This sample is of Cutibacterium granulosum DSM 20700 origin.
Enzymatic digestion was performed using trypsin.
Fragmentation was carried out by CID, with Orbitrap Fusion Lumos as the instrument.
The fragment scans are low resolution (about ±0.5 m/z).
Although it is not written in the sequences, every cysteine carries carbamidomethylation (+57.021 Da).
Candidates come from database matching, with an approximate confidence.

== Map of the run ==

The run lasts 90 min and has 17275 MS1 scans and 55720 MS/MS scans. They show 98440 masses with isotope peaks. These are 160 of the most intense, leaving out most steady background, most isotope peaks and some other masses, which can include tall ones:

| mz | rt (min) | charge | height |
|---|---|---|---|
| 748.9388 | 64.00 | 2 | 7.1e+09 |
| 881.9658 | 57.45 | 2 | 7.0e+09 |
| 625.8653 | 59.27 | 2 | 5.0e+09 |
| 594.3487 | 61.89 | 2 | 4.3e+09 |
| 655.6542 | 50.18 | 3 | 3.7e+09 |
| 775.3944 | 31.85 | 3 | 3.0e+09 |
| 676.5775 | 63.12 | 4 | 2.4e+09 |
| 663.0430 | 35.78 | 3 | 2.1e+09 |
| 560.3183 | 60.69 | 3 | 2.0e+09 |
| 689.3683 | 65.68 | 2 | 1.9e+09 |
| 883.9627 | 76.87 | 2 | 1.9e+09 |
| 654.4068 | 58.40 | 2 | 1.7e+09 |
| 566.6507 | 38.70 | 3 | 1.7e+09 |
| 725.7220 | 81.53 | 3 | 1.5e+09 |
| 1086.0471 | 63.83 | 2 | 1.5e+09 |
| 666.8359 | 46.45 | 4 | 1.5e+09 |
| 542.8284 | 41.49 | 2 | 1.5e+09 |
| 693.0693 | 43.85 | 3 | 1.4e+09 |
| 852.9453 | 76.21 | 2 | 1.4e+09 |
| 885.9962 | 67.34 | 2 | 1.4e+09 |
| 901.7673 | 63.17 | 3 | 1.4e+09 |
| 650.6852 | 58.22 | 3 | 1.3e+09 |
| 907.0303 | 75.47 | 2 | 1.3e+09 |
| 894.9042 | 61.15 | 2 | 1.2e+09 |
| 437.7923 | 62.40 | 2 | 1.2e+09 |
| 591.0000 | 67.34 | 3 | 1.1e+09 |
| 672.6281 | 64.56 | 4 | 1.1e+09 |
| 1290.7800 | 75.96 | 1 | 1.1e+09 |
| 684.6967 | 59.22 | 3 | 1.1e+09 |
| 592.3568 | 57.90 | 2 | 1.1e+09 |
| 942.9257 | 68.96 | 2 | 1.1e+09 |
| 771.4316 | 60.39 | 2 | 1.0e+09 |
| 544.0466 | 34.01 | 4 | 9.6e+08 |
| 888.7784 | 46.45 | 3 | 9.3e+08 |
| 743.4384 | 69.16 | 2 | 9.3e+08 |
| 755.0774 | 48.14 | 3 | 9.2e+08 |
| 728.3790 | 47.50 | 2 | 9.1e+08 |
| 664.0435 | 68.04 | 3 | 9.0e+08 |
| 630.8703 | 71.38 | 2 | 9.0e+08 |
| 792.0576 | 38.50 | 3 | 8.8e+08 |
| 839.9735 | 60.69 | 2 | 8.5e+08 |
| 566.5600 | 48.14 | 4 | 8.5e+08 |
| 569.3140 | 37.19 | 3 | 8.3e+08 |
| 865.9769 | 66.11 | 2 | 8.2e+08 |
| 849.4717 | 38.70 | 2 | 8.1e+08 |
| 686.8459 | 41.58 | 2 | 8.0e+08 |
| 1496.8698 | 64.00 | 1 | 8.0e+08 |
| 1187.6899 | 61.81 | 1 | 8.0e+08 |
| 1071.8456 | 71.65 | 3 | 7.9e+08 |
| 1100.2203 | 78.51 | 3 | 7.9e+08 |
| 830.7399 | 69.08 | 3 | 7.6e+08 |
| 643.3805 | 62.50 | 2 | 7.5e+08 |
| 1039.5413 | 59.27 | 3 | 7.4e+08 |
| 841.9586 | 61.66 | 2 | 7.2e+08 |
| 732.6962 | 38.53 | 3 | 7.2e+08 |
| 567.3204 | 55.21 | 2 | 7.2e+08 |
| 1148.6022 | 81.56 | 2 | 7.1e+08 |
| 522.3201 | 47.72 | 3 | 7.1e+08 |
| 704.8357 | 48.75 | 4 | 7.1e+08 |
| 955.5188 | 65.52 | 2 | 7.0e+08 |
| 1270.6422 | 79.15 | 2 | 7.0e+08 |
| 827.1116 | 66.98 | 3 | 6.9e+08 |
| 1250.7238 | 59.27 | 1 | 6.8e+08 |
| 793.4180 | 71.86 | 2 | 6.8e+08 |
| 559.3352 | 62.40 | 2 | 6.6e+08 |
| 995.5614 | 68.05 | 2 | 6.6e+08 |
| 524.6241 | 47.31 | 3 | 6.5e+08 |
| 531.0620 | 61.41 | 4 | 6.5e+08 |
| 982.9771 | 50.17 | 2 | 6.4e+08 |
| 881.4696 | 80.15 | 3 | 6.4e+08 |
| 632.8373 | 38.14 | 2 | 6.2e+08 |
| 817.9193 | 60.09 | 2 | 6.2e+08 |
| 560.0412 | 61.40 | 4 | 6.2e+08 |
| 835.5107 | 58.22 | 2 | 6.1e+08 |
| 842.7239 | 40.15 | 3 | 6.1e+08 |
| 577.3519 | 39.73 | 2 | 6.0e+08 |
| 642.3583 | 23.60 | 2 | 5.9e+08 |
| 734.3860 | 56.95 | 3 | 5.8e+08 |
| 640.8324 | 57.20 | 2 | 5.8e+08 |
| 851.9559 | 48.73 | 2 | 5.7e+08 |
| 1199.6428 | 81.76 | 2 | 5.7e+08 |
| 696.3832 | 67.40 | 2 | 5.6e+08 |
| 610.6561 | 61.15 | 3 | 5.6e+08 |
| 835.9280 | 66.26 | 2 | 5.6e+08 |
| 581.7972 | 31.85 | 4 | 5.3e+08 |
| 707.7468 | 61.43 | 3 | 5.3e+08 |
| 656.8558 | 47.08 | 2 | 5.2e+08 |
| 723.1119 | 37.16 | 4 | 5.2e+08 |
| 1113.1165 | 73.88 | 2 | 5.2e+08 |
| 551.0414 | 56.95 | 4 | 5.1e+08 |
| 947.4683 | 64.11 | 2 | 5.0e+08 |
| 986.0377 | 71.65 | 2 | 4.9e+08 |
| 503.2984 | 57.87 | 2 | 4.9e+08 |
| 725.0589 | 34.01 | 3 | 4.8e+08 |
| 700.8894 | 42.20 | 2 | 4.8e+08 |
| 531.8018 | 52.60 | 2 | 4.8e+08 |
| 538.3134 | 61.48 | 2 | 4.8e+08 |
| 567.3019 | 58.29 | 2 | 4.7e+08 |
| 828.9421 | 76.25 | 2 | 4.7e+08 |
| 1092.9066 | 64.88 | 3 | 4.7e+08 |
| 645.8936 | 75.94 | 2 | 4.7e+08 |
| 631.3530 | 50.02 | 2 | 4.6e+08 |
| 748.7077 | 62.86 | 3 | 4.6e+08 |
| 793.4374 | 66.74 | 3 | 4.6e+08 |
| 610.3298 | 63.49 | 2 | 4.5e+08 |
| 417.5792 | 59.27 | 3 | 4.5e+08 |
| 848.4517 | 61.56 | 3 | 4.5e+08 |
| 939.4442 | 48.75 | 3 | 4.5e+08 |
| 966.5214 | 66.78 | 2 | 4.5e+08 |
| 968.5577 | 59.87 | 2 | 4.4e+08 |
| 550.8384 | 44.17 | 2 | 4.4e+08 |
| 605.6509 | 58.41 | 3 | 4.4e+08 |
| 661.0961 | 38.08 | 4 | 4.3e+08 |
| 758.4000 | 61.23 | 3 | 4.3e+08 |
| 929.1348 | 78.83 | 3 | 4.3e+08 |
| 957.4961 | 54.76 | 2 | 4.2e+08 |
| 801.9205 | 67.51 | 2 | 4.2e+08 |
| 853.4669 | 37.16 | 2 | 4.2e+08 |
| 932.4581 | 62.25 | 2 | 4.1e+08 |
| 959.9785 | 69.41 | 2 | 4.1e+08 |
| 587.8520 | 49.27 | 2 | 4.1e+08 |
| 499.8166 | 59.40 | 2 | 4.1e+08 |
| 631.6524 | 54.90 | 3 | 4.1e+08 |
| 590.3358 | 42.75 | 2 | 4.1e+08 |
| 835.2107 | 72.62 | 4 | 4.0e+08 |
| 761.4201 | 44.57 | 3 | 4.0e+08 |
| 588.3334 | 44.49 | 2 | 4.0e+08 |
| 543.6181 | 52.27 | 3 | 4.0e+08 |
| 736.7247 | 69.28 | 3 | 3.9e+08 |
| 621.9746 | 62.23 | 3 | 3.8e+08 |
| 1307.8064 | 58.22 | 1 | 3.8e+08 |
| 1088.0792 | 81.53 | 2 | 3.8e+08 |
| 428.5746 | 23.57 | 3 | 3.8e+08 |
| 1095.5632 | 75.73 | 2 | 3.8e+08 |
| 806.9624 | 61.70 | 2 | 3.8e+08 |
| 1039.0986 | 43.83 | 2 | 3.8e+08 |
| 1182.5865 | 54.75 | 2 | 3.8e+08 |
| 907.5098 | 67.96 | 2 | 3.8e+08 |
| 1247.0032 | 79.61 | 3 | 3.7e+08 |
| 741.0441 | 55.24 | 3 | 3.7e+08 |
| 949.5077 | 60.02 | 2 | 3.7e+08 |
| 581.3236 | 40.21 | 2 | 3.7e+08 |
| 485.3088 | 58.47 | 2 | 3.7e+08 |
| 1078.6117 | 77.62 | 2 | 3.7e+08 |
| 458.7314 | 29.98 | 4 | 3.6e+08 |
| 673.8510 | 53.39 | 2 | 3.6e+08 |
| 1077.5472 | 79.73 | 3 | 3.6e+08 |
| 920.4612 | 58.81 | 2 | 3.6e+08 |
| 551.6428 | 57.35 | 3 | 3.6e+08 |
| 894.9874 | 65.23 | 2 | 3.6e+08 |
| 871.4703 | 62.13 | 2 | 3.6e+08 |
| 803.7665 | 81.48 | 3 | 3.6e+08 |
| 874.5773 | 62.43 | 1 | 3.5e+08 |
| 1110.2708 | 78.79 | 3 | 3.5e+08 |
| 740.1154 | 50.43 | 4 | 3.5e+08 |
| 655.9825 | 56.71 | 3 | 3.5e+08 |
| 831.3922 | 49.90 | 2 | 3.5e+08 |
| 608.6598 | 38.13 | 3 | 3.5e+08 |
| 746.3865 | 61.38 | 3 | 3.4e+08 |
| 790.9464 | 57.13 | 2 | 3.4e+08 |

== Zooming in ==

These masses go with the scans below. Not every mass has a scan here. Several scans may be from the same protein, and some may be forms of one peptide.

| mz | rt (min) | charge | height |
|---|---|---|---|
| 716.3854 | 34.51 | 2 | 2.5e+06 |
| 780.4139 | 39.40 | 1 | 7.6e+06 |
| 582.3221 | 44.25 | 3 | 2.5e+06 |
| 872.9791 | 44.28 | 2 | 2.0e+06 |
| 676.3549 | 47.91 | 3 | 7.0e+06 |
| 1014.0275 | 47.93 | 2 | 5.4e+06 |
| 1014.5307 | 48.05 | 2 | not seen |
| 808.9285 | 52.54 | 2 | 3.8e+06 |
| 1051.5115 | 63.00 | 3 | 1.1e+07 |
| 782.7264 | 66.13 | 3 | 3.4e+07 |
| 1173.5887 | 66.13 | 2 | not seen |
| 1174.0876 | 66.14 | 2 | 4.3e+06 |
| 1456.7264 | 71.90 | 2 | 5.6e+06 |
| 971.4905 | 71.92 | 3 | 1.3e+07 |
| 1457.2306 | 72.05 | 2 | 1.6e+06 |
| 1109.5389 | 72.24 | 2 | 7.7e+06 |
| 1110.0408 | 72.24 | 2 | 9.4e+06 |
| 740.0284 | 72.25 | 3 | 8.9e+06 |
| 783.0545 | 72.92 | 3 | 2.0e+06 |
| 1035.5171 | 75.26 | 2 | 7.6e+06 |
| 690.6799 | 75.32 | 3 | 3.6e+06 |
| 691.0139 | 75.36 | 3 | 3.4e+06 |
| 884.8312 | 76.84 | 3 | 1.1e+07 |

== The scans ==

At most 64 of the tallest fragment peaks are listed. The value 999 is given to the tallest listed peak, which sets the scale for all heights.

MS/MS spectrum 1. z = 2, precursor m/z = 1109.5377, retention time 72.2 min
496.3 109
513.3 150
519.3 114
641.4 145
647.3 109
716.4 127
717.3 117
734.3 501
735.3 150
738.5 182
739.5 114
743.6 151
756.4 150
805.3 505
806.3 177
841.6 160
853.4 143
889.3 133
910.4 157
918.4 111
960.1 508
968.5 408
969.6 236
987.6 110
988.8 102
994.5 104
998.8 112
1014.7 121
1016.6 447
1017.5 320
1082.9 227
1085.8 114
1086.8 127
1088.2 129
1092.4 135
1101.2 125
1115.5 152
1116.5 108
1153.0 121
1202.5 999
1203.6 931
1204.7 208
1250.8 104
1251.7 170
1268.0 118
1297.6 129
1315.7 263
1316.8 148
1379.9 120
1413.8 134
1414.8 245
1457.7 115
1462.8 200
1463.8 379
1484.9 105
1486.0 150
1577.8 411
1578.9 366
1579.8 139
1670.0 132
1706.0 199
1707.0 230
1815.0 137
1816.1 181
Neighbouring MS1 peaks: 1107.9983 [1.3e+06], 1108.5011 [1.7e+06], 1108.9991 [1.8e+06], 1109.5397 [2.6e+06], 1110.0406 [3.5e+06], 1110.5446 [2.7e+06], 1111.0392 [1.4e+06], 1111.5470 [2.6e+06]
Assignments: 519.3 is y4 | 647.3 is y5 +Q | 734.3 is y6 +S | 805.3 is y7 +A | 968.5 is y8 +Y | 1115.5 is y9 +F | 1202.5 is y10 +S | 1315.7 is y11 +L | 1462.8 is y12 +F | 1577.8 is y13 +D | 1706.0 is y14 +K | 853.4 is y14++ | 513.3 is b5 | 641.4 is b6 +K | 756.4 is b7 +D | 1016.6 is b9 +FL | 1250.8 is b11 +SF | 1413.8 is b12 +Y | 1484.9 is b13 +A | 1815.0 is b16 +SQD | 716.4 is y6-H2O | 1297.6 is y11-H2O | 496.3 is b5-NH3 | 738.5 is b7-H2O | 735.3 is y6 isotope | 806.3 is y7 isotope | 969.6 is y8 isotope | 1017.5 is b9 isotope | 1116.5 is y9 isotope | 1203.6 is y10 isotope | 1316.8 is y11 isotope | 1578.9 is y13 isotope | 1707.0 is y14 isotope | 1816.1 is b16 isotope
Peptide candidates: {"NADVLKDFLSFYASQDEQK": "99%"}

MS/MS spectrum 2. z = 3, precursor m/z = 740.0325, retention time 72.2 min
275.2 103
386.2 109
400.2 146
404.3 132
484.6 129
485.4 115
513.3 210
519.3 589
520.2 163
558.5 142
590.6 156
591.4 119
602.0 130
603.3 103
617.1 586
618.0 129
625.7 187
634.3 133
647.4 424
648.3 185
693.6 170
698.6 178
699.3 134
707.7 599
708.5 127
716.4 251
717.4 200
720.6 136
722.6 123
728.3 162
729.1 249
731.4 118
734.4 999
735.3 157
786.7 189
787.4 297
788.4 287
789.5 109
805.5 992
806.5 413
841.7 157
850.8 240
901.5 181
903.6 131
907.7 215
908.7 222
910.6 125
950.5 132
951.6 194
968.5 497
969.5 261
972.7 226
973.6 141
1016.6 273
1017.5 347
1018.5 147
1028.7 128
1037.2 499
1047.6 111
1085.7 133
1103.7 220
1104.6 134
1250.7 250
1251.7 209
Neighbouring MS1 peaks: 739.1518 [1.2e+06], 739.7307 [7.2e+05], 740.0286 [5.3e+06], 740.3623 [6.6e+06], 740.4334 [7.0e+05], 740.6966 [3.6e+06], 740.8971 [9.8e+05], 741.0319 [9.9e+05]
The same neutral mass as scan 1, at another charge and at about the same time. The peaks in common include scan 1's b5, b9, b11, y4, y5, y6, y7 and y8.
Assignments: 275.2 is y2 +QK | 404.3 is y3 +E | 519.3 is y4 +D | 647.4 is y5 +Q | 734.4 is y6 +S | 805.5 is y7 +A | 968.5 is y8 +Y | 558.5 is y9++ +F | 602.0 is y10++ +S | 400.2 is b4 | 513.3 is b5 +L | 903.6 is b8 +KDF | 1016.6 is b9 +L | 1103.7 is b10 +S | 1250.7 is b11 +F | 707.7 is b12++ +Y | 786.7 is b14++ +AS | 850.8 is b15++ +Q | 972.7 is b17++ +DE | 386.2 is y3-H2O | 716.4 is y6-H2O | 787.4 is y7-H2O | 1085.7 is b10-H2O | 617.1 is b11-H2O++ | 698.6 is b12-H2O++ | 841.7 is b15-H2O++ | 950.5 is y8-H2O or y16-H2O++ | 520.2 is y4 isotope | 648.3 is y5 isotope | 735.3 is y6 isotope | 806.5 is y7 isotope | 969.5 is y8 isotope | 1104.6 is b10 isotope | 1251.7 is b11 isotope
Peptide candidates: {"NADVLKDFLSFYASQDEQK": "90%"}

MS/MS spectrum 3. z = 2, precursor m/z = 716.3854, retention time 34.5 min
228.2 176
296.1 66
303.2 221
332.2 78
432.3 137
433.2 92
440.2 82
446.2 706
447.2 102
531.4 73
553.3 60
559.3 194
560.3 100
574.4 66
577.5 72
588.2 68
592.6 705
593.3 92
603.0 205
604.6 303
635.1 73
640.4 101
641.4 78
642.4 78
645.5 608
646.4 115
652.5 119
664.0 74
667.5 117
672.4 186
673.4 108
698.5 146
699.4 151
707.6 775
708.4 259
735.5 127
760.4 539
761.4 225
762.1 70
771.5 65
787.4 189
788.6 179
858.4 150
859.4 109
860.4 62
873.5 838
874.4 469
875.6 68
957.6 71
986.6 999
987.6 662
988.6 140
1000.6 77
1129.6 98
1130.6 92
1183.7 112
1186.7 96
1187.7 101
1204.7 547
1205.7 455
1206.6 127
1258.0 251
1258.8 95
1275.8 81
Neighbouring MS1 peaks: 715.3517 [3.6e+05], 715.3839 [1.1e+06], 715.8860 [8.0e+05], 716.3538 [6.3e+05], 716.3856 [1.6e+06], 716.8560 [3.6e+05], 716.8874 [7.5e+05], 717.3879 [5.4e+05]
Assignments: nothing assigned
Peptide candidates: no reliable match

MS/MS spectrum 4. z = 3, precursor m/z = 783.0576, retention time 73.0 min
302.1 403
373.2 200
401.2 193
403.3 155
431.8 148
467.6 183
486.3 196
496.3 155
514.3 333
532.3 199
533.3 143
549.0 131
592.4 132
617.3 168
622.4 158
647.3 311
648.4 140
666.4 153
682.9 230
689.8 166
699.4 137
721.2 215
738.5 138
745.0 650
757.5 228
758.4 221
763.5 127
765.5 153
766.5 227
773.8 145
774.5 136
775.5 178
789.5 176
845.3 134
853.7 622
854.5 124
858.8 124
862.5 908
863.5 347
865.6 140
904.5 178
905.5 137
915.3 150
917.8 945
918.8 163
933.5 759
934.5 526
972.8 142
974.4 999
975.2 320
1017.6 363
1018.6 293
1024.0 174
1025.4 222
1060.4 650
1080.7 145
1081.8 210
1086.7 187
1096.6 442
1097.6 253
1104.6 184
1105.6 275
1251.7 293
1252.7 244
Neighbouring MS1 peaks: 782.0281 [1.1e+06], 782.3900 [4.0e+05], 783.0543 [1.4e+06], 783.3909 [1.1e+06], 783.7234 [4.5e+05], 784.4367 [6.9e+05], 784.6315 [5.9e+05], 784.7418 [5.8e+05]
Assignments: 403.3 is y3 +QKK | 532.3 is y4 +E | 647.3 is y5 +D | 775.5 is y6 +Q | 862.5 is y7 +S | 431.8 is y7++ | 933.5 is y8 +A | 467.6 is y8++ | 1096.6 is y9 +Y | 549.0 is y9++ | 622.4 is y10++ +F | 853.7 is y14++ | 917.8 is y15++ +K | 974.4 is y16++ +L | 1024.0 is y17++ +V | 682.9 is y17+++ | 721.2 is y18+++ +D | 745.0 is y19+++ +A | 302.1 is b3 +N(+0.98)AD | 401.2 is b4 +V | 514.3 is b5 +L | 904.5 is b8 +KDF | 1017.6 is b9 +L | 1104.6 is b10 +S | 1251.7 is b11 +F | 496.3 is b5-H2O | 373.2 is a4 | 757.5 is b7 or y6-H2O | 648.4 is y5 isotope | 863.5 is y7 isotope | 934.5 is y8 isotope | 1018.6 is b9 isotope | 1097.6 is y9 isotope | 1252.7 is b11 isotope
Peptide candidates: {"N(+0.98)ADVLKDFLSFYASQDEQKK": "95%"}

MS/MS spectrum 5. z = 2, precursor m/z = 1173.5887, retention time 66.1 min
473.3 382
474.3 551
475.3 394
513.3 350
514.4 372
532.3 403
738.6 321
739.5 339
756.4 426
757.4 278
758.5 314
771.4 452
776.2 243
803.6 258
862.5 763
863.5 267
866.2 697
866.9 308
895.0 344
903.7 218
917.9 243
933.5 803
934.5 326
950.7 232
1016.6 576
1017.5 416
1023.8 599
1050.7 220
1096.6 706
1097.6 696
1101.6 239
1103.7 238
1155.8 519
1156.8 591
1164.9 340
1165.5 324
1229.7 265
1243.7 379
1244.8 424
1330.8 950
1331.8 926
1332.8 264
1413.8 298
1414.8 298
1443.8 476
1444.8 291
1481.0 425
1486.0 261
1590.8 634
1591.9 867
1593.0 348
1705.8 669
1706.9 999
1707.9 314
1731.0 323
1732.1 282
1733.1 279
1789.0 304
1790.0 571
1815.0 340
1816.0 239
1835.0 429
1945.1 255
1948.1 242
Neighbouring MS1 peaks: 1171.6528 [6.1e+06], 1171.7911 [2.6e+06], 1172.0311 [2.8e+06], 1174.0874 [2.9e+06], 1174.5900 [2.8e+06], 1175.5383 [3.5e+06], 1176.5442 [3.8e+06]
Compared with scan 4, the neutral mass is about 0.99 Da lighter. Recurring here: scan 4's y4, y7, y8, y9, y15++ and y17++.
Assignments: 532.3 is y4 | 862.5 is y7 +SQD | 933.5 is y8 +A | 1096.6 is y9 +Y | 1243.7 is y10 +F | 1330.8 is y11 +S | 1443.8 is y12 +L | 1590.8 is y13 +F | 1705.8 is y14 +D | 917.9 is y15++ +K | 1023.8 is y17++ +VL | 513.3 is b5 | 756.4 is b7 +KD | 903.7 is b8 +F | 1016.6 is b9 +L | 1103.7 is b10 +S | 1413.8 is b12 +FY | 1815.0 is b16 | 1164.9 is prec-H2O++ | 863.5 is y7 isotope | 934.5 is y8 isotope | 1017.5 is b9 isotope | 1331.8 is y11 isotope | 1414.8 is b12 isotope | 1444.8 is y12 isotope
Peptide candidates: {"NADVLKDFLSFYASQDEQKK": "99%"}

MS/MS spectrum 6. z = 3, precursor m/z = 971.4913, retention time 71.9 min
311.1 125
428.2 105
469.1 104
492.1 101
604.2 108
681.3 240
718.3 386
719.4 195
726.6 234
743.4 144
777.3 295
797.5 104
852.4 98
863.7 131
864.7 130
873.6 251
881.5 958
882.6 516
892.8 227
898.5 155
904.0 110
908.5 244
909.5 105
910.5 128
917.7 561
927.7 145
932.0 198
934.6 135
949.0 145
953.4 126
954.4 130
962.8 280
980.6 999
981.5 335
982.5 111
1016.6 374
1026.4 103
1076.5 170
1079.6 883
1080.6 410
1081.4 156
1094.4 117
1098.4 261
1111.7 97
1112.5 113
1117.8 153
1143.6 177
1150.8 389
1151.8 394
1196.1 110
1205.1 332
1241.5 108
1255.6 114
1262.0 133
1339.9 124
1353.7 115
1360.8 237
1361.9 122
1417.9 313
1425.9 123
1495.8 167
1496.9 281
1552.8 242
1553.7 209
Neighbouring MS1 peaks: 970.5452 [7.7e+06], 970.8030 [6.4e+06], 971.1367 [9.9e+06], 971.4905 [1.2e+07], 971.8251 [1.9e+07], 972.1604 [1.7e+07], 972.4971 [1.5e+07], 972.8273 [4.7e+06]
Assignments: 718.3 is y7 | 881.5 is y8 +Y | 980.6 is y9 +V | 1079.6 is y10 +V | 1150.8 is y11 +A | 1360.8 is y13 +PI | 681.3 is y13++ | 1417.9 is y14 +G | 1143.6 is b10 | 1353.7 is b12 +PL | 1495.8 is b14 +AA | 1552.8 is b15 +G | 777.3 is b15++ | 917.7 is b18++ +PIA | 1016.6 is b20++ +VV | 1098.4 is b21++ +Y | 1205.1 is b23++ +NV | 908.5 is b18-H2O++ | 719.4 is y7 isotope | 882.6 is y8 isotope | 981.5 is y9 isotope | 1080.6 is y10 isotope | 1361.9 is y13 isotope | 1553.7 is b15 isotope
Peptide candidates: {"TTCGTDAWHLPLAAGPIAVVYNVDGVSK": "90%"}

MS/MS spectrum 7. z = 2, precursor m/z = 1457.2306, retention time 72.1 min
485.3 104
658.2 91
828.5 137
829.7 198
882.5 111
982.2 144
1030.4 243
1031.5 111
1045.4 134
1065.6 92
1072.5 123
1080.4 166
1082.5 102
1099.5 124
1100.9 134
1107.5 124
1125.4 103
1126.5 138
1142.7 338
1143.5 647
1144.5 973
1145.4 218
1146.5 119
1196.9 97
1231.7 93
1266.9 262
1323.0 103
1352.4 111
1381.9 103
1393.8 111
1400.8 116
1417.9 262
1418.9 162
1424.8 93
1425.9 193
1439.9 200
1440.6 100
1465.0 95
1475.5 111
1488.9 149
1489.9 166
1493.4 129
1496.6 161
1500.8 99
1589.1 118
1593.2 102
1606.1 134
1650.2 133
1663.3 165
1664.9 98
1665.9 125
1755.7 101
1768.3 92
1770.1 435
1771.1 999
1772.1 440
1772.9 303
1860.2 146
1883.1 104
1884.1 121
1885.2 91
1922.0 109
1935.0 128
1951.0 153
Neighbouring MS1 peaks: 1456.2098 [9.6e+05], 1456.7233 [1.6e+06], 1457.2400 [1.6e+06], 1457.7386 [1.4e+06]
Assignments: 882.5 is y8 | 1080.4 is y10 +VV | 1489.9 is y15 | 1771.1 is y18 +PLA | 1030.4 is b9 | 1143.5 is b10 +L | 1424.8 is b13 +PLA | 1400.8 is y14-H2O | 1125.4 is b10-H2O | 1031.5 is b9 isotope | 1772.1 is y18 isotope
Peptide candidates: {"TTCGTDAWHLPLAAGPIAVVYN(+0.98)VDGVSK": "50%"}

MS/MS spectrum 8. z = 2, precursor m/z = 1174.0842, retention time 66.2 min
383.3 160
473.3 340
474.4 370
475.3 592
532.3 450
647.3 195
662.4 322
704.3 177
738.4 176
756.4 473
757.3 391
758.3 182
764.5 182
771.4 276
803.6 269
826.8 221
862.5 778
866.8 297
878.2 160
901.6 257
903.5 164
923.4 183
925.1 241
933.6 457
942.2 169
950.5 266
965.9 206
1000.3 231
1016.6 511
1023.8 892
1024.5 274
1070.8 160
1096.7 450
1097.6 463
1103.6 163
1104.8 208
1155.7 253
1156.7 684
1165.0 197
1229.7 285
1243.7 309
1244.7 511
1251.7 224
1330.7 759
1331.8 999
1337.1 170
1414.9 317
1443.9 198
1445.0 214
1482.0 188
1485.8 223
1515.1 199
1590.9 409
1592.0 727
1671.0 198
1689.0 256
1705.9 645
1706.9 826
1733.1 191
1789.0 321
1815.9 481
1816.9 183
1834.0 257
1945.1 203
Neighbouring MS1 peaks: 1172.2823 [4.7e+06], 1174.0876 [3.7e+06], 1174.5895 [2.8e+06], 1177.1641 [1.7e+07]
Assignments: 532.3 is y4 | 862.5 is y7 +SQD | 933.6 is y8 +A | 1096.7 is y9 +Y | 1243.7 is y10 +F | 1330.7 is y11 +S | 1443.9 is y12 +L | 1590.9 is y13 +F | 1705.9 is y14 +D | 1834.0 is y15 +K | 1023.8 is y17++ +VL | 756.4 is b7 | 903.5 is b8 +F | 1016.6 is b9 +L | 1103.6 is b10 +S | 383.3 is b4-NH3 | 738.4 is b7-H2O | 1165.0 is prec-H2O++ | 1445.0 is y12 isotope | 1706.9 is y14 isotope
Peptide candidates: {"NADVLKDFLSFYASQDEQKK selected as M+1": "65%", "N(+0.98)ADVLKDFLSFYASQDEQKK": "20%"}
The 1 Da shift has two readings: isotope or deamidation.

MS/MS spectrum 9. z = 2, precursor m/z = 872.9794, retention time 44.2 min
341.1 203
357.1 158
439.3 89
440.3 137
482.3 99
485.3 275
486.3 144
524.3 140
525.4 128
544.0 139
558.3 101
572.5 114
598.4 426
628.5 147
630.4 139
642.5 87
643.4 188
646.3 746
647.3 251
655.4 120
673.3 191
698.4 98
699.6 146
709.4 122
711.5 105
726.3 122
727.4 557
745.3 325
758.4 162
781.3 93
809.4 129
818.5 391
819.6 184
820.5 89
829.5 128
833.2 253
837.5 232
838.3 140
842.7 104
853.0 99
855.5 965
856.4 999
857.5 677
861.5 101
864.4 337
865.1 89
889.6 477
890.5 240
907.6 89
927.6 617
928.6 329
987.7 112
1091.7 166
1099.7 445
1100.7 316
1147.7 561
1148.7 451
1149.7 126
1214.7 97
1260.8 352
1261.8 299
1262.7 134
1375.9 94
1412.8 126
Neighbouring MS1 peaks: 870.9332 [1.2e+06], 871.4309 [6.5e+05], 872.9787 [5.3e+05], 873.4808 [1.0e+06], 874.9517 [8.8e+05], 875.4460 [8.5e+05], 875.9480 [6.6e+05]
Assignments: 646.3 is y6 | 856.4 is y8 +PL | 927.6 is y9 +A | 1147.7 is y11 +GY | 1260.8 is y12 +L | 1375.9 is y13 +D | 485.3 is b4 | 598.4 is b5 +L | 655.4 is b6 +G | 818.5 is b7 +Y | 889.6 is b8 +A | 1099.7 is b10 +PL | 1412.8 is b13 +PTD | 861.5 is a8 | 864.4 is prec-H2O++ | 647.3 is y6 isotope | 819.6 is b7 isotope | 857.5 is y8 isotope | 890.5 is b8 isotope | 928.6 is y9 isotope | 1100.7 is b10 isotope | 1148.7 is y11 isotope | 1261.8 is y12 isotope
Peptide candidates: {"KIQDLGYAPLPTDVSK": "99%"}

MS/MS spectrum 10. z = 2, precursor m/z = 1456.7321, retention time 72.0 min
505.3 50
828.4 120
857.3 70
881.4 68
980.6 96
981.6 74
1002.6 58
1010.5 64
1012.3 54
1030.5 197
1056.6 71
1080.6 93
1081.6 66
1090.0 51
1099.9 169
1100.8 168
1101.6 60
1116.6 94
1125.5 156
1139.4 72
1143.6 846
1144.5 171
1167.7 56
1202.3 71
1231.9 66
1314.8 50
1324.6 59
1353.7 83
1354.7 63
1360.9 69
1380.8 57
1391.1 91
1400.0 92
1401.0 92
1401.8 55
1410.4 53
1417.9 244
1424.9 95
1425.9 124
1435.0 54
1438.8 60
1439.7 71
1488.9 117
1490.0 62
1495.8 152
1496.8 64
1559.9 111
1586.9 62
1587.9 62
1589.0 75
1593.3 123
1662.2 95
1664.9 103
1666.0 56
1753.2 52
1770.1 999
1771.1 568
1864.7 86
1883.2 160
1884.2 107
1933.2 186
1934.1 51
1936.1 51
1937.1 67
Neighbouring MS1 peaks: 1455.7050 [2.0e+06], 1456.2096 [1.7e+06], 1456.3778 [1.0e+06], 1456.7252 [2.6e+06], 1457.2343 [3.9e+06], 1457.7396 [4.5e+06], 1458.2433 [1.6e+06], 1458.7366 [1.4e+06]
Same neutral mass as scan 6, in a different charge state and at about the same time. Shared peaks include that scan's b10, b12, b14, y8, y9, y13 and y14.
Assignments: 505.3 is y5 | 881.4 is y8 +YNV | 980.6 is y9 +V | 1360.9 is y13 | 1417.9 is y14 +G | 1488.9 is y15 +A | 1559.9 is y16 +A | 1770.1 is y18 +PL | 1883.2 is y19 +L | 1139.4 is y22++ +AWH | 1030.5 is b9 | 1143.6 is b10 +L | 1353.7 is b12 +PL | 1424.9 is b13 +A | 1495.8 is b14 +A | 1933.2 is b19 | 1753.2 is y18-NH3 | 1125.5 is b10-H2O | 1002.6 is a9 | 981.6 is y9 isotope | 1144.5 is b10 isotope | 1354.7 is b12 isotope | 1490.0 is y15 isotope | 1496.8 is b14 isotope | 1771.1 is y18 isotope | 1884.2 is y19 isotope | 1934.1 is b19 isotope
Peptide candidates: {"TTCGTDAWHLPLAAGPIAVVYNVDGVSK": "90%"}

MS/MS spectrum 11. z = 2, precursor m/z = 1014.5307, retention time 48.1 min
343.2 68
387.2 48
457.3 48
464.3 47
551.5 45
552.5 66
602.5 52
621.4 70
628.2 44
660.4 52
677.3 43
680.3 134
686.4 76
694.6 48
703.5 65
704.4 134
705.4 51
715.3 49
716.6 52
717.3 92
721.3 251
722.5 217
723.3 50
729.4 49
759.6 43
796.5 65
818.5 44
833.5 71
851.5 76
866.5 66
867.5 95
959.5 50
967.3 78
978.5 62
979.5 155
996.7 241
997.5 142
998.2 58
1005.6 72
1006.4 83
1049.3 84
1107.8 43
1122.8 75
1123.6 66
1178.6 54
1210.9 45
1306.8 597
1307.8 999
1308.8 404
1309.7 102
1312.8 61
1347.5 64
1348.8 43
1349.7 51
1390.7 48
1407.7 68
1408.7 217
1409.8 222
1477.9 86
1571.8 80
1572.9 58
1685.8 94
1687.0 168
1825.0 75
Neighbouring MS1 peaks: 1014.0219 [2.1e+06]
Assignments: 464.3 is y4 | 551.5 is y5 +S | 680.3 is y6 +E | 978.5 is y10 | 1306.8 is y14 | 1407.7 is y15 +T | 343.2 is b3 +TKI | 457.3 is b4 +N | 721.3 is b6 +YT | 818.5 is b7 +P | 1049.3 is b10 +SGS | 1347.5 is b14 | 833.5 is y8-NH3 | 1390.7 is y15-NH3 | 602.5 is b5-H2O | 703.5 is b6-H2O | 704.4 is b6-NH3 or y15++
Peptide candidates: {"TKINYTPSGSGAGIESFIGK selected as M+1": "80%", "TKIN(+0.98)YTPSGSGAGIESFIGK": "20%"}
The 1 Da shift has two readings: isotope or deamidation.

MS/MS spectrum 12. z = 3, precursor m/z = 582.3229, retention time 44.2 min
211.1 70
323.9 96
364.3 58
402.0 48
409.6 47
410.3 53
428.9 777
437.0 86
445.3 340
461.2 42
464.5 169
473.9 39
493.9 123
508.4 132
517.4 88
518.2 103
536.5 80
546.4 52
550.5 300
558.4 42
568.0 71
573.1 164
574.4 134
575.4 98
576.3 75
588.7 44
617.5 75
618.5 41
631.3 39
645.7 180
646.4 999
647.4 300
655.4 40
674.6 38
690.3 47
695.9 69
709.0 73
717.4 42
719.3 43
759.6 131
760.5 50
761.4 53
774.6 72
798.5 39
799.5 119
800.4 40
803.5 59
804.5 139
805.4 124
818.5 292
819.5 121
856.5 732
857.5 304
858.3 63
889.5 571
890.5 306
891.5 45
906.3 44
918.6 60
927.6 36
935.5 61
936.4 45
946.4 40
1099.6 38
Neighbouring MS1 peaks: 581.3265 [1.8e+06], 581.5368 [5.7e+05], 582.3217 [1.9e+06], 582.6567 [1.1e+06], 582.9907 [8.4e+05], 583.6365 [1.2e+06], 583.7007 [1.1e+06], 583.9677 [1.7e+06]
Same neutral mass as scan 9, at another charge and at about the same time. Recurring here: scan 9's b6, b7, b8, b10, y6, y8 and y9.
Assignments: 646.4 is y6 | 323.9 is y6++ | 759.6 is y7 +L | 856.5 is y8 +P | 428.9 is y8++ | 927.6 is y9 +A | 464.5 is y9++ | 574.4 is y11++ +GY | 655.4 is b6 | 818.5 is b7 +Y | 889.5 is b8 +A | 445.3 is b8++ | 493.9 is b9++ +P | 1099.6 is b10 +L | 550.5 is b10++ | 647.4 is y6 isotope | 760.5 is y7 isotope | 819.5 is b7 isotope | 857.5 is y8 isotope | 890.5 is b8 isotope
Peptide candidates: {"KIQDLGYAPLPTDVSK": "99%"}

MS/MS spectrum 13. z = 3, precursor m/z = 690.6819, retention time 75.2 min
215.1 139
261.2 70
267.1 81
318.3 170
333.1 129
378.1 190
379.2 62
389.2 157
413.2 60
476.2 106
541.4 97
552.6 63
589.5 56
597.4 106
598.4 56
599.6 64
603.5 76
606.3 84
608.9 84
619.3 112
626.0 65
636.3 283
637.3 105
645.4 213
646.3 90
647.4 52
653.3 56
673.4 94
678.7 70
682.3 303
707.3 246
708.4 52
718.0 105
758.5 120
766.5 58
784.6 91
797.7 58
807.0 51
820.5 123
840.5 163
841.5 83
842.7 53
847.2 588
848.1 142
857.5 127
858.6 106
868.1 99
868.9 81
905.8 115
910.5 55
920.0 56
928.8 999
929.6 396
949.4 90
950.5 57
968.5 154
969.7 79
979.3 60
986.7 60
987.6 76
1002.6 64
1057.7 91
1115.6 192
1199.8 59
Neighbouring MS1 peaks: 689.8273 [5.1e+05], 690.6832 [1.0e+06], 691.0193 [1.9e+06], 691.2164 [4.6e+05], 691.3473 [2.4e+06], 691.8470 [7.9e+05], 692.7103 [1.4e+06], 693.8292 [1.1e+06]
Assignments: 261.2 is y2 +NK | 318.3 is y3 +G | 389.2 is y4 +A | 476.2 is y5 +S | 636.3 is y6 +C | 707.3 is y7 +A | 820.5 is y8 +I | 949.4 is y9 +E | 847.2 is y16++ | 928.8 is y17++ +Y | 215.1 is b2 +DV | 378.1 is b3 +Y | 645.4 is b6 +PAV | 758.5 is b7 +L | 857.5 is b8 +V | 626.0 is b11++ +TYE | 682.3 is b12++ +I | 718.0 is b13++ +A | 905.8 is b17++ | 619.3 is y6-NH3 | 673.4 is b12-H2O++ | 868.1 is b16-H2O++ | 379.2 is b3 isotope | 637.3 is y6 isotope | 646.3 is b6 isotope | 708.4 is y7 isotope | 950.5 is y9 isotope
Peptide candidates: {"DVYPAVLVTYEIACSAGNK": "99%"}

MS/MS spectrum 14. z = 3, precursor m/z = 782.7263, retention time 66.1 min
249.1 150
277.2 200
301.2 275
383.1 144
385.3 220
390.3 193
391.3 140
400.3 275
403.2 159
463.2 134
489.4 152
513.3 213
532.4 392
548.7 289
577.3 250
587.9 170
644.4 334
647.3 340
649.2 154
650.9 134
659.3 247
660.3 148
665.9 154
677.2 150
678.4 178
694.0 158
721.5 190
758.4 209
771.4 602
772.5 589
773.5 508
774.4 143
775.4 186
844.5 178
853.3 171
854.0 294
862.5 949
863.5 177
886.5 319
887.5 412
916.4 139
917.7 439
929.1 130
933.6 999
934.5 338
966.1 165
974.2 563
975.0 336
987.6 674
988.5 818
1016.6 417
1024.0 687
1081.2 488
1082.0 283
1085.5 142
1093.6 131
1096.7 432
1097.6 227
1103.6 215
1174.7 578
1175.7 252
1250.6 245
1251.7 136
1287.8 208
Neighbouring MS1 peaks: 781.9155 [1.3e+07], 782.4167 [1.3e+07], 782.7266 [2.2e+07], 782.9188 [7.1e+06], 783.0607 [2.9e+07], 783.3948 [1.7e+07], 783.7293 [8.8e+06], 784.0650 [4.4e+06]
The same neutral mass as scan 5, in a different charge state and at about the same time. The peaks in common include that scan's b9, b10, y4, y7, y8, y9, y15++ and y17++.
Assignments: 403.2 is y3 +QKK | 532.4 is y4 +E | 647.3 is y5 +D | 775.4 is y6 +Q | 862.5 is y7 +S | 933.6 is y8 +A | 1096.7 is y9 +Y | 665.9 is y11++ +SF | 917.7 is y15++ | 974.2 is y16++ +L | 1024.0 is y17++ +V | 1081.2 is y18++ +D | 721.5 is y18+++ | 301.2 is b3 +NAD | 400.3 is b4 +V | 513.3 is b5 +L | 1016.6 is b9 | 1103.6 is b10 +S | 1250.6 is b11 +F | 385.3 is y3-H2O | 383.1 is b4-NH3 | 886.5 is b8-NH3 | 844.5 is y7-H2O or y14-H2O++ | 863.5 is y7 isotope | 934.5 is y8 isotope | 1097.6 is y9 isotope | 1251.7 is b11 isotope
Peptide candidates: {"NADVLKDFLSFYASQDEQKK": "99%"}

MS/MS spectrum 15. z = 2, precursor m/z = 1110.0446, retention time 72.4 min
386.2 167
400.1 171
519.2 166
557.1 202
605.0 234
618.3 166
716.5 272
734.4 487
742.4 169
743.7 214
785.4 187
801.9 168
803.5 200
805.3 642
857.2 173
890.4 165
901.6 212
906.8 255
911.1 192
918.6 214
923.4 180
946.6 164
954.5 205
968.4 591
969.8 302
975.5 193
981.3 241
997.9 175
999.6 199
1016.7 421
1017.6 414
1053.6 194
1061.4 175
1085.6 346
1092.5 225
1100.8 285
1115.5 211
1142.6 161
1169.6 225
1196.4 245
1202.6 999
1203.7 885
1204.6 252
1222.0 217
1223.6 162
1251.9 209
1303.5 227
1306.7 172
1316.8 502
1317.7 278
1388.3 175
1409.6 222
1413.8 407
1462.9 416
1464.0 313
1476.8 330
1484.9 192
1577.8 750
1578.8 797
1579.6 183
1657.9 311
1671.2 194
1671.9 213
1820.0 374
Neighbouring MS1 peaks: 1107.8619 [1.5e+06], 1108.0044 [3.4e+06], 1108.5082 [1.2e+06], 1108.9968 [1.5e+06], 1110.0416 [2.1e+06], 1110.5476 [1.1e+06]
Assignments: 734.4 is y6 | 805.3 is y7 +A | 968.4 is y8 +Y | 1115.5 is y9 +F | 1202.6 is y10 +S | 1462.9 is y12 +FL | 1577.8 is y13 +D | 400.1 is b4 | 1016.7 is b9 | 1413.8 is b12 +SFY | 1484.9 is b13 +A | 386.2 is y3-H2O | 716.5 is y6-H2O | 999.6 is b9-NH3 | 1085.6 is b10-H2O | 1671.9 is a15 | 1100.8 is prec-H2O++ | 1203.7 is y10 isotope | 1464.0 is y12 isotope | 1578.8 is y13 isotope
Peptide candidates: {"NADVLKDFLSFYASQDEQK selected as M+1": "99%"}

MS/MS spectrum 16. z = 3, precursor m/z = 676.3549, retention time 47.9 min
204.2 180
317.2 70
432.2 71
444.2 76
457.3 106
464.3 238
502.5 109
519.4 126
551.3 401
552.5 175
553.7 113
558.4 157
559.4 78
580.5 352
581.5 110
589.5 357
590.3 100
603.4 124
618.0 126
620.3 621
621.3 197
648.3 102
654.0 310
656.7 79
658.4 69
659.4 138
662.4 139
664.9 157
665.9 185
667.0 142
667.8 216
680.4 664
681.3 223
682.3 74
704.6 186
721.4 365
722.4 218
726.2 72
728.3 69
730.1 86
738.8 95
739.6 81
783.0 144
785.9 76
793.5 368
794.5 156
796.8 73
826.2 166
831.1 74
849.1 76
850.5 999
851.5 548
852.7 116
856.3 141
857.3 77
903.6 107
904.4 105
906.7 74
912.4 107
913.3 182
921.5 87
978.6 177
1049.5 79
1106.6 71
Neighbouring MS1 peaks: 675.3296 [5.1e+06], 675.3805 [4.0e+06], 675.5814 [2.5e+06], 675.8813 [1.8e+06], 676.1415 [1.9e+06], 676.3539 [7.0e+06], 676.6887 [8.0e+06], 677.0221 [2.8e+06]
Assignments: 204.2 is y2 +GK | 317.2 is y3 +I | 464.3 is y4 +F | 551.3 is y5 +S | 680.4 is y6 +E | 793.5 is y7 +I | 850.5 is y8 +G | 921.5 is y9 +A | 978.6 is y10 +G | 654.0 is y14++ | 704.6 is y15++ +T | 785.9 is y16++ +Y | 457.3 is b4 | 620.3 is b5 +Y | 721.4 is b6 +T | 1049.5 is b10 | 1106.6 is b11 +G | 589.5 is b12++ +A | 618.0 is b13++ +G | 738.8 is b15++ +IE | 856.3 is b17++ +SF | 912.4 is b18++ +I | 662.4 is y6-H2O | 603.4 is b5-NH3 | 580.5 is b12-H2O++ | 730.1 is b15-H2O++ | 903.6 is b18-H2O++ or y9-H2O | 621.3 is b5 isotope | 681.3 is y6 isotope | 722.4 is b6 isotope | 794.5 is y7 isotope | 851.5 is y8 isotope
Peptide candidates: {"TKINYTPSGSGAGIESFIGK": "99%"}

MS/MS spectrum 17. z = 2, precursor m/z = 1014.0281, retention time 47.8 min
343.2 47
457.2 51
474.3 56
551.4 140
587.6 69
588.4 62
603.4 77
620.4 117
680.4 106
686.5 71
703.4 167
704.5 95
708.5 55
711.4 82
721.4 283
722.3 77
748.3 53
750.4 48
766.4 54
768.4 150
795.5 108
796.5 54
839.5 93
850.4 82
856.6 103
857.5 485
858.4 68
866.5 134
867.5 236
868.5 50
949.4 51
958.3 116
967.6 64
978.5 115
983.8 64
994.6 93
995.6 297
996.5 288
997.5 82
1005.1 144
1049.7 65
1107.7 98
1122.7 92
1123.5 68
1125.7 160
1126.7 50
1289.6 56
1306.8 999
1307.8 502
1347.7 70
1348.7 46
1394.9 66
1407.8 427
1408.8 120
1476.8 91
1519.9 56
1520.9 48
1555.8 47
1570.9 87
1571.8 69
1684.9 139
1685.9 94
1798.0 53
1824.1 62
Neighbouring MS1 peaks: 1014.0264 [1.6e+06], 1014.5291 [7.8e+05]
The same neutral mass as scan 16, in a different charge state and at about the same time. Shared peaks include scan 16's b4, b5, b6, b10, y5, y6, y8 and y10.
Assignments: 551.4 is y5 | 680.4 is y6 +E | 850.4 is y8 +GI | 978.5 is y10 +GA | 1122.7 is y12 +GS | 1306.8 is y14 +PS | 1407.8 is y15 +T | 1570.9 is y16 +Y | 1684.9 is y17 +N | 1798.0 is y18 +I | 343.2 is b3 +TKI | 457.2 is b4 +N | 620.4 is b5 +Y | 721.4 is b6 +T | 1049.7 is b10 | 1347.7 is b14 | 1476.8 is b15 +E | 1824.1 is b18 +SFI | 603.4 is b5-NH3 | 703.4 is b6-H2O | 1005.1 is prec-H2O++ | 722.3 is b6 isotope | 1123.5 is y12 isotope | 1307.8 is y14 isotope | 1348.7 is b14 isotope | 1408.8 is y15 isotope | 1571.8 is y16 isotope | 1685.9 is y17 isotope
Peptide candidates: {"TKINYTPSGSGAGIESFIGK": "99%"}

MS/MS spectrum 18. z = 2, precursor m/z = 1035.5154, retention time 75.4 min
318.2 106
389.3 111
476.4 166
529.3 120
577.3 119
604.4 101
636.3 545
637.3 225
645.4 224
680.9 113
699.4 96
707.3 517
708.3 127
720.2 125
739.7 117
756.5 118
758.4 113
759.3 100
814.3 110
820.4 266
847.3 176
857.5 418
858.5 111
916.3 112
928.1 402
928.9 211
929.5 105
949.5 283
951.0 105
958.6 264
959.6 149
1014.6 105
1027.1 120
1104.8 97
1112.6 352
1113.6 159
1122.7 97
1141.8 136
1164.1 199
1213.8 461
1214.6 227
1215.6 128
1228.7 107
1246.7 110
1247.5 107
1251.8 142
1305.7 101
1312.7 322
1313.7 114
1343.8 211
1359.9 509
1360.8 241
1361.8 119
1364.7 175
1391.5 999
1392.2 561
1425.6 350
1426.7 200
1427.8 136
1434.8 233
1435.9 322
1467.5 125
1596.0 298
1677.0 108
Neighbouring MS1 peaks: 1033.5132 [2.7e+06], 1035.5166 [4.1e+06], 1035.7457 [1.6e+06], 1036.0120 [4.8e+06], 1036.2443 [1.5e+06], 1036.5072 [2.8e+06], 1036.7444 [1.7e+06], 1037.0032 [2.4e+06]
The same neutral mass as scan 13, at another charge and at about the same time. The peaks in common include that scan's y3, y4, y5, y6, y7, y8, y9 and y16++.
Assignments: 318.2 is y3 +GNK | 389.3 is y4 +A | 476.4 is y5 +S | 636.3 is y6 +C | 707.3 is y7 +A | 820.4 is y8 +I | 949.5 is y9 +E | 1112.6 is y10 +Y | 1213.8 is y11 +T | 1312.7 is y12 +V | 1425.6 is y13 +L | 1596.0 is y15 +AV | 847.3 is y16++ +P | 645.4 is b6 | 758.4 is b7 +L | 857.5 is b8 +V | 958.6 is b9 +T | 1434.8 is b13 | 637.3 is y6 isotope | 708.3 is y7 isotope | 858.5 is b8 isotope | 959.6 is b9 isotope | 1113.6 is y10 isotope | 1214.6 is y11 isotope | 1313.7 is y12 isotope | 1426.7 is y13 isotope
Peptide candidates: {"DVYPAVLVTYEIACSAGNK": "99%"}

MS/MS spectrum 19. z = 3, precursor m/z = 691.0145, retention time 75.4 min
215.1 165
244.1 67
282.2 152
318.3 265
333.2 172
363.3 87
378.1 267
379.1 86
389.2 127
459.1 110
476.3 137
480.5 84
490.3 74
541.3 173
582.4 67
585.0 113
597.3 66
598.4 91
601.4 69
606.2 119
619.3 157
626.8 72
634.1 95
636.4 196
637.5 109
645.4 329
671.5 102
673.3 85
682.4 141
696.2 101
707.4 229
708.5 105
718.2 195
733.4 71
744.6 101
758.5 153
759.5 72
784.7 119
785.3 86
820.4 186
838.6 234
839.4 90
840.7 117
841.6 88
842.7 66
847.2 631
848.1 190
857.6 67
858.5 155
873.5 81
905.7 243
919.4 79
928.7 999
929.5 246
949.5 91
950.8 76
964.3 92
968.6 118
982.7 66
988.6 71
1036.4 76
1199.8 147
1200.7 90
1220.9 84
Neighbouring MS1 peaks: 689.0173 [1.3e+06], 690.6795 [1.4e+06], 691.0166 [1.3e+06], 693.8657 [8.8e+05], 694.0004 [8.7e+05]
Assignments: 318.3 is y3 +GNK | 389.2 is y4 +A | 476.3 is y5 +S | 636.4 is y6 +C | 707.4 is y7 +A | 820.4 is y8 +I | 949.5 is y9 +E | 847.2 is y16++ | 928.7 is y17++ +Y | 215.1 is b2 +DV | 378.1 is b3 +Y | 645.4 is b6 +PAV | 758.5 is b7 +L | 857.6 is b8 +V | 682.4 is b12++ | 718.2 is b13++ +A | 905.7 is b17++ | 244.1 is y2-NH3 | 619.3 is y6-NH3 | 919.4 is y17-H2O++ | 379.1 is b3 isotope | 708.5 is y7 isotope | 759.5 is b7 isotope
Peptide candidates: {"DVYPAVLVTYEIACSAGNK selected as M+1": "99%"}

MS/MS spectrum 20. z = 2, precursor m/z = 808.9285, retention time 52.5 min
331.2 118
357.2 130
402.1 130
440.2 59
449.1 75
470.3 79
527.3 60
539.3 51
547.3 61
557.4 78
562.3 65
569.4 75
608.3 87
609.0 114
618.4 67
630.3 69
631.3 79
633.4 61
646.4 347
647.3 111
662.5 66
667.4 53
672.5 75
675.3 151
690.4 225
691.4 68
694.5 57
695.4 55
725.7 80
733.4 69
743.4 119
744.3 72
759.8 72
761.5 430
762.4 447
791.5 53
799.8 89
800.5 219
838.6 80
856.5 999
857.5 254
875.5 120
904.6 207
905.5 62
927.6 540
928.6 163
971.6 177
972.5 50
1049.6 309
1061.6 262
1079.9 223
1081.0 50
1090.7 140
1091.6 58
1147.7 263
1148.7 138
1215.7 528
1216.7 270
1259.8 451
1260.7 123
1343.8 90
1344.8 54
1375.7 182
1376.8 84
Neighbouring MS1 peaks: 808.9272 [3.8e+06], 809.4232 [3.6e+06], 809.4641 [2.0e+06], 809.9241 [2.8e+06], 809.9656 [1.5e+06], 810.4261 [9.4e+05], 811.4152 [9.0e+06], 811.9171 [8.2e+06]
Against scan 9, the neutral mass is about 128.10 Da lighter. The peaks in common include that scan's y6, y8, y9, y11, y12 and y13. Moved by the same mass: that scan's b4 to 357.2 (b3 here), b5 to 470.3 (b4 here), b6 to 527.3 (b5 here), b7 to 690.4 (b6 here), b8 to 761.5 (b7 here).
Assignments: 646.4 is y6 | 856.5 is y8 +PL | 927.6 is y9 +A | 1090.7 is y10 +Y | 1147.7 is y11 +G | 1260.7 is y12 +L | 1375.7 is y13 +D | 357.2 is b3 +IQD | 470.3 is b4 +L | 527.3 is b5 +G | 690.4 is b6 +Y | 761.5 is b7 +A | 971.6 is b9 +PL | 838.6 is y8-H2O | 672.5 is b6-H2O | 743.4 is b7-H2O | 662.5 is a6 | 733.4 is a7 | 799.8 is prec-H2O++ | 647.3 is y6 isotope | 691.4 is b6 isotope | 857.5 is y8 isotope | 928.6 is y9 isotope | 972.5 is b9 isotope | 1091.6 is y10 isotope | 1148.7 is y11 isotope | 1376.8 is y13 isotope
Peptide candidates: {"IQDLGYAPLPTDVSK": "99%"}

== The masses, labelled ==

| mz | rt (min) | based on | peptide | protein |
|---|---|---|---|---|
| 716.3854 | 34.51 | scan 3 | unknown | - |
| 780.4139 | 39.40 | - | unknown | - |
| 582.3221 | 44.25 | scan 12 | KIQDLGYAPLPTDVSK | Phosphate-binding protein (A0A9X5LUE0) |
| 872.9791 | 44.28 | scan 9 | KIQDLGYAPLPTDVSK | Phosphate-binding protein (A0A9X5LUE0) |
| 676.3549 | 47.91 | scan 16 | TKINYTPSGSGAGIESFIGK | Phosphate-binding protein (A0A9X5LUE0) |
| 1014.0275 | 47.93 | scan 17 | TKINYTPSGSGAGIESFIGK | Phosphate-binding protein (A0A9X5LUE0) |
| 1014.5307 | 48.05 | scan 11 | TKINYTPSGSGAGIESFIGK selected as M+1 (uncertain) | Phosphate-binding protein (A0A9X5LUE0) |
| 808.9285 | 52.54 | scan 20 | IQDLGYAPLPTDVSK | Phosphate-binding protein (A0A9X5LUE0) |
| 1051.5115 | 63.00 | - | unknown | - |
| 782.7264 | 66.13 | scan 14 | NADVLKDFLSFYASQDEQKK | Phosphate-binding protein (A0A9X5LUE0) |
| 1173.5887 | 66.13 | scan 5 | NADVLKDFLSFYASQDEQKK | Phosphate-binding protein (A0A9X5LUE0) |
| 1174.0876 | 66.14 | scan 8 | NADVLKDFLSFYASQDEQKK selected as M+1 (uncertain) | Phosphate-binding protein (A0A9X5LUE0) |
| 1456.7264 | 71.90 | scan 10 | TTCGTDAWHLPLAAGPIAVVYNVDGVSK | Phosphate-binding protein (A0A9X5LUE0) |
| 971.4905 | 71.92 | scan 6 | TTCGTDAWHLPLAAGPIAVVYNVDGVSK | Phosphate-binding protein (A0A9X5LUE0) |
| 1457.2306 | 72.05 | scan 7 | TTCGTDAWHLPLAAGPIAVVYN(+0.98)VDGVSK (only a guess) | Phosphate-binding protein (A0A9X5LUE0), if the peptide is right |
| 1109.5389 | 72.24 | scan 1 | NADVLKDFLSFYASQDEQK | Phosphate-binding protein (A0A9X5LUE0) |
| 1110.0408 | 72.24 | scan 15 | NADVLKDFLSFYASQDEQK selected as M+1 | Phosphate-binding protein (A0A9X5LUE0) |
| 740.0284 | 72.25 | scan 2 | NADVLKDFLSFYASQDEQK | Phosphate-binding protein (A0A9X5LUE0) |
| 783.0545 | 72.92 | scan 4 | N(+0.98)ADVLKDFLSFYASQDEQKK | Phosphate-binding protein (A0A9X5LUE0) |
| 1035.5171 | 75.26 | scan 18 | DVYPAVLVTYEIACSAGNK | Phosphate-binding protein (A0A9X5LUE0) |
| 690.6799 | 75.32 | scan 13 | DVYPAVLVTYEIACSAGNK | Phosphate-binding protein (A0A9X5LUE0) |
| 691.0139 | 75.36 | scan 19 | DVYPAVLVTYEIACSAGNK selected as M+1 | Phosphate-binding protein (A0A9X5LUE0) |
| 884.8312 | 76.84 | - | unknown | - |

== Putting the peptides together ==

- Scans 1, 2, 4, 5, 6, 8, 9, 10, 11, 12, 13, 14, 15, 16, 17, 18, 19 and 20: 7 peptides of Phosphate-binding protein (L860_00535, A0A9X5LUE0). These scans cover residues 91-110, 133-160 and 317-370 of its 380 residues. Scan 7 may belong here too.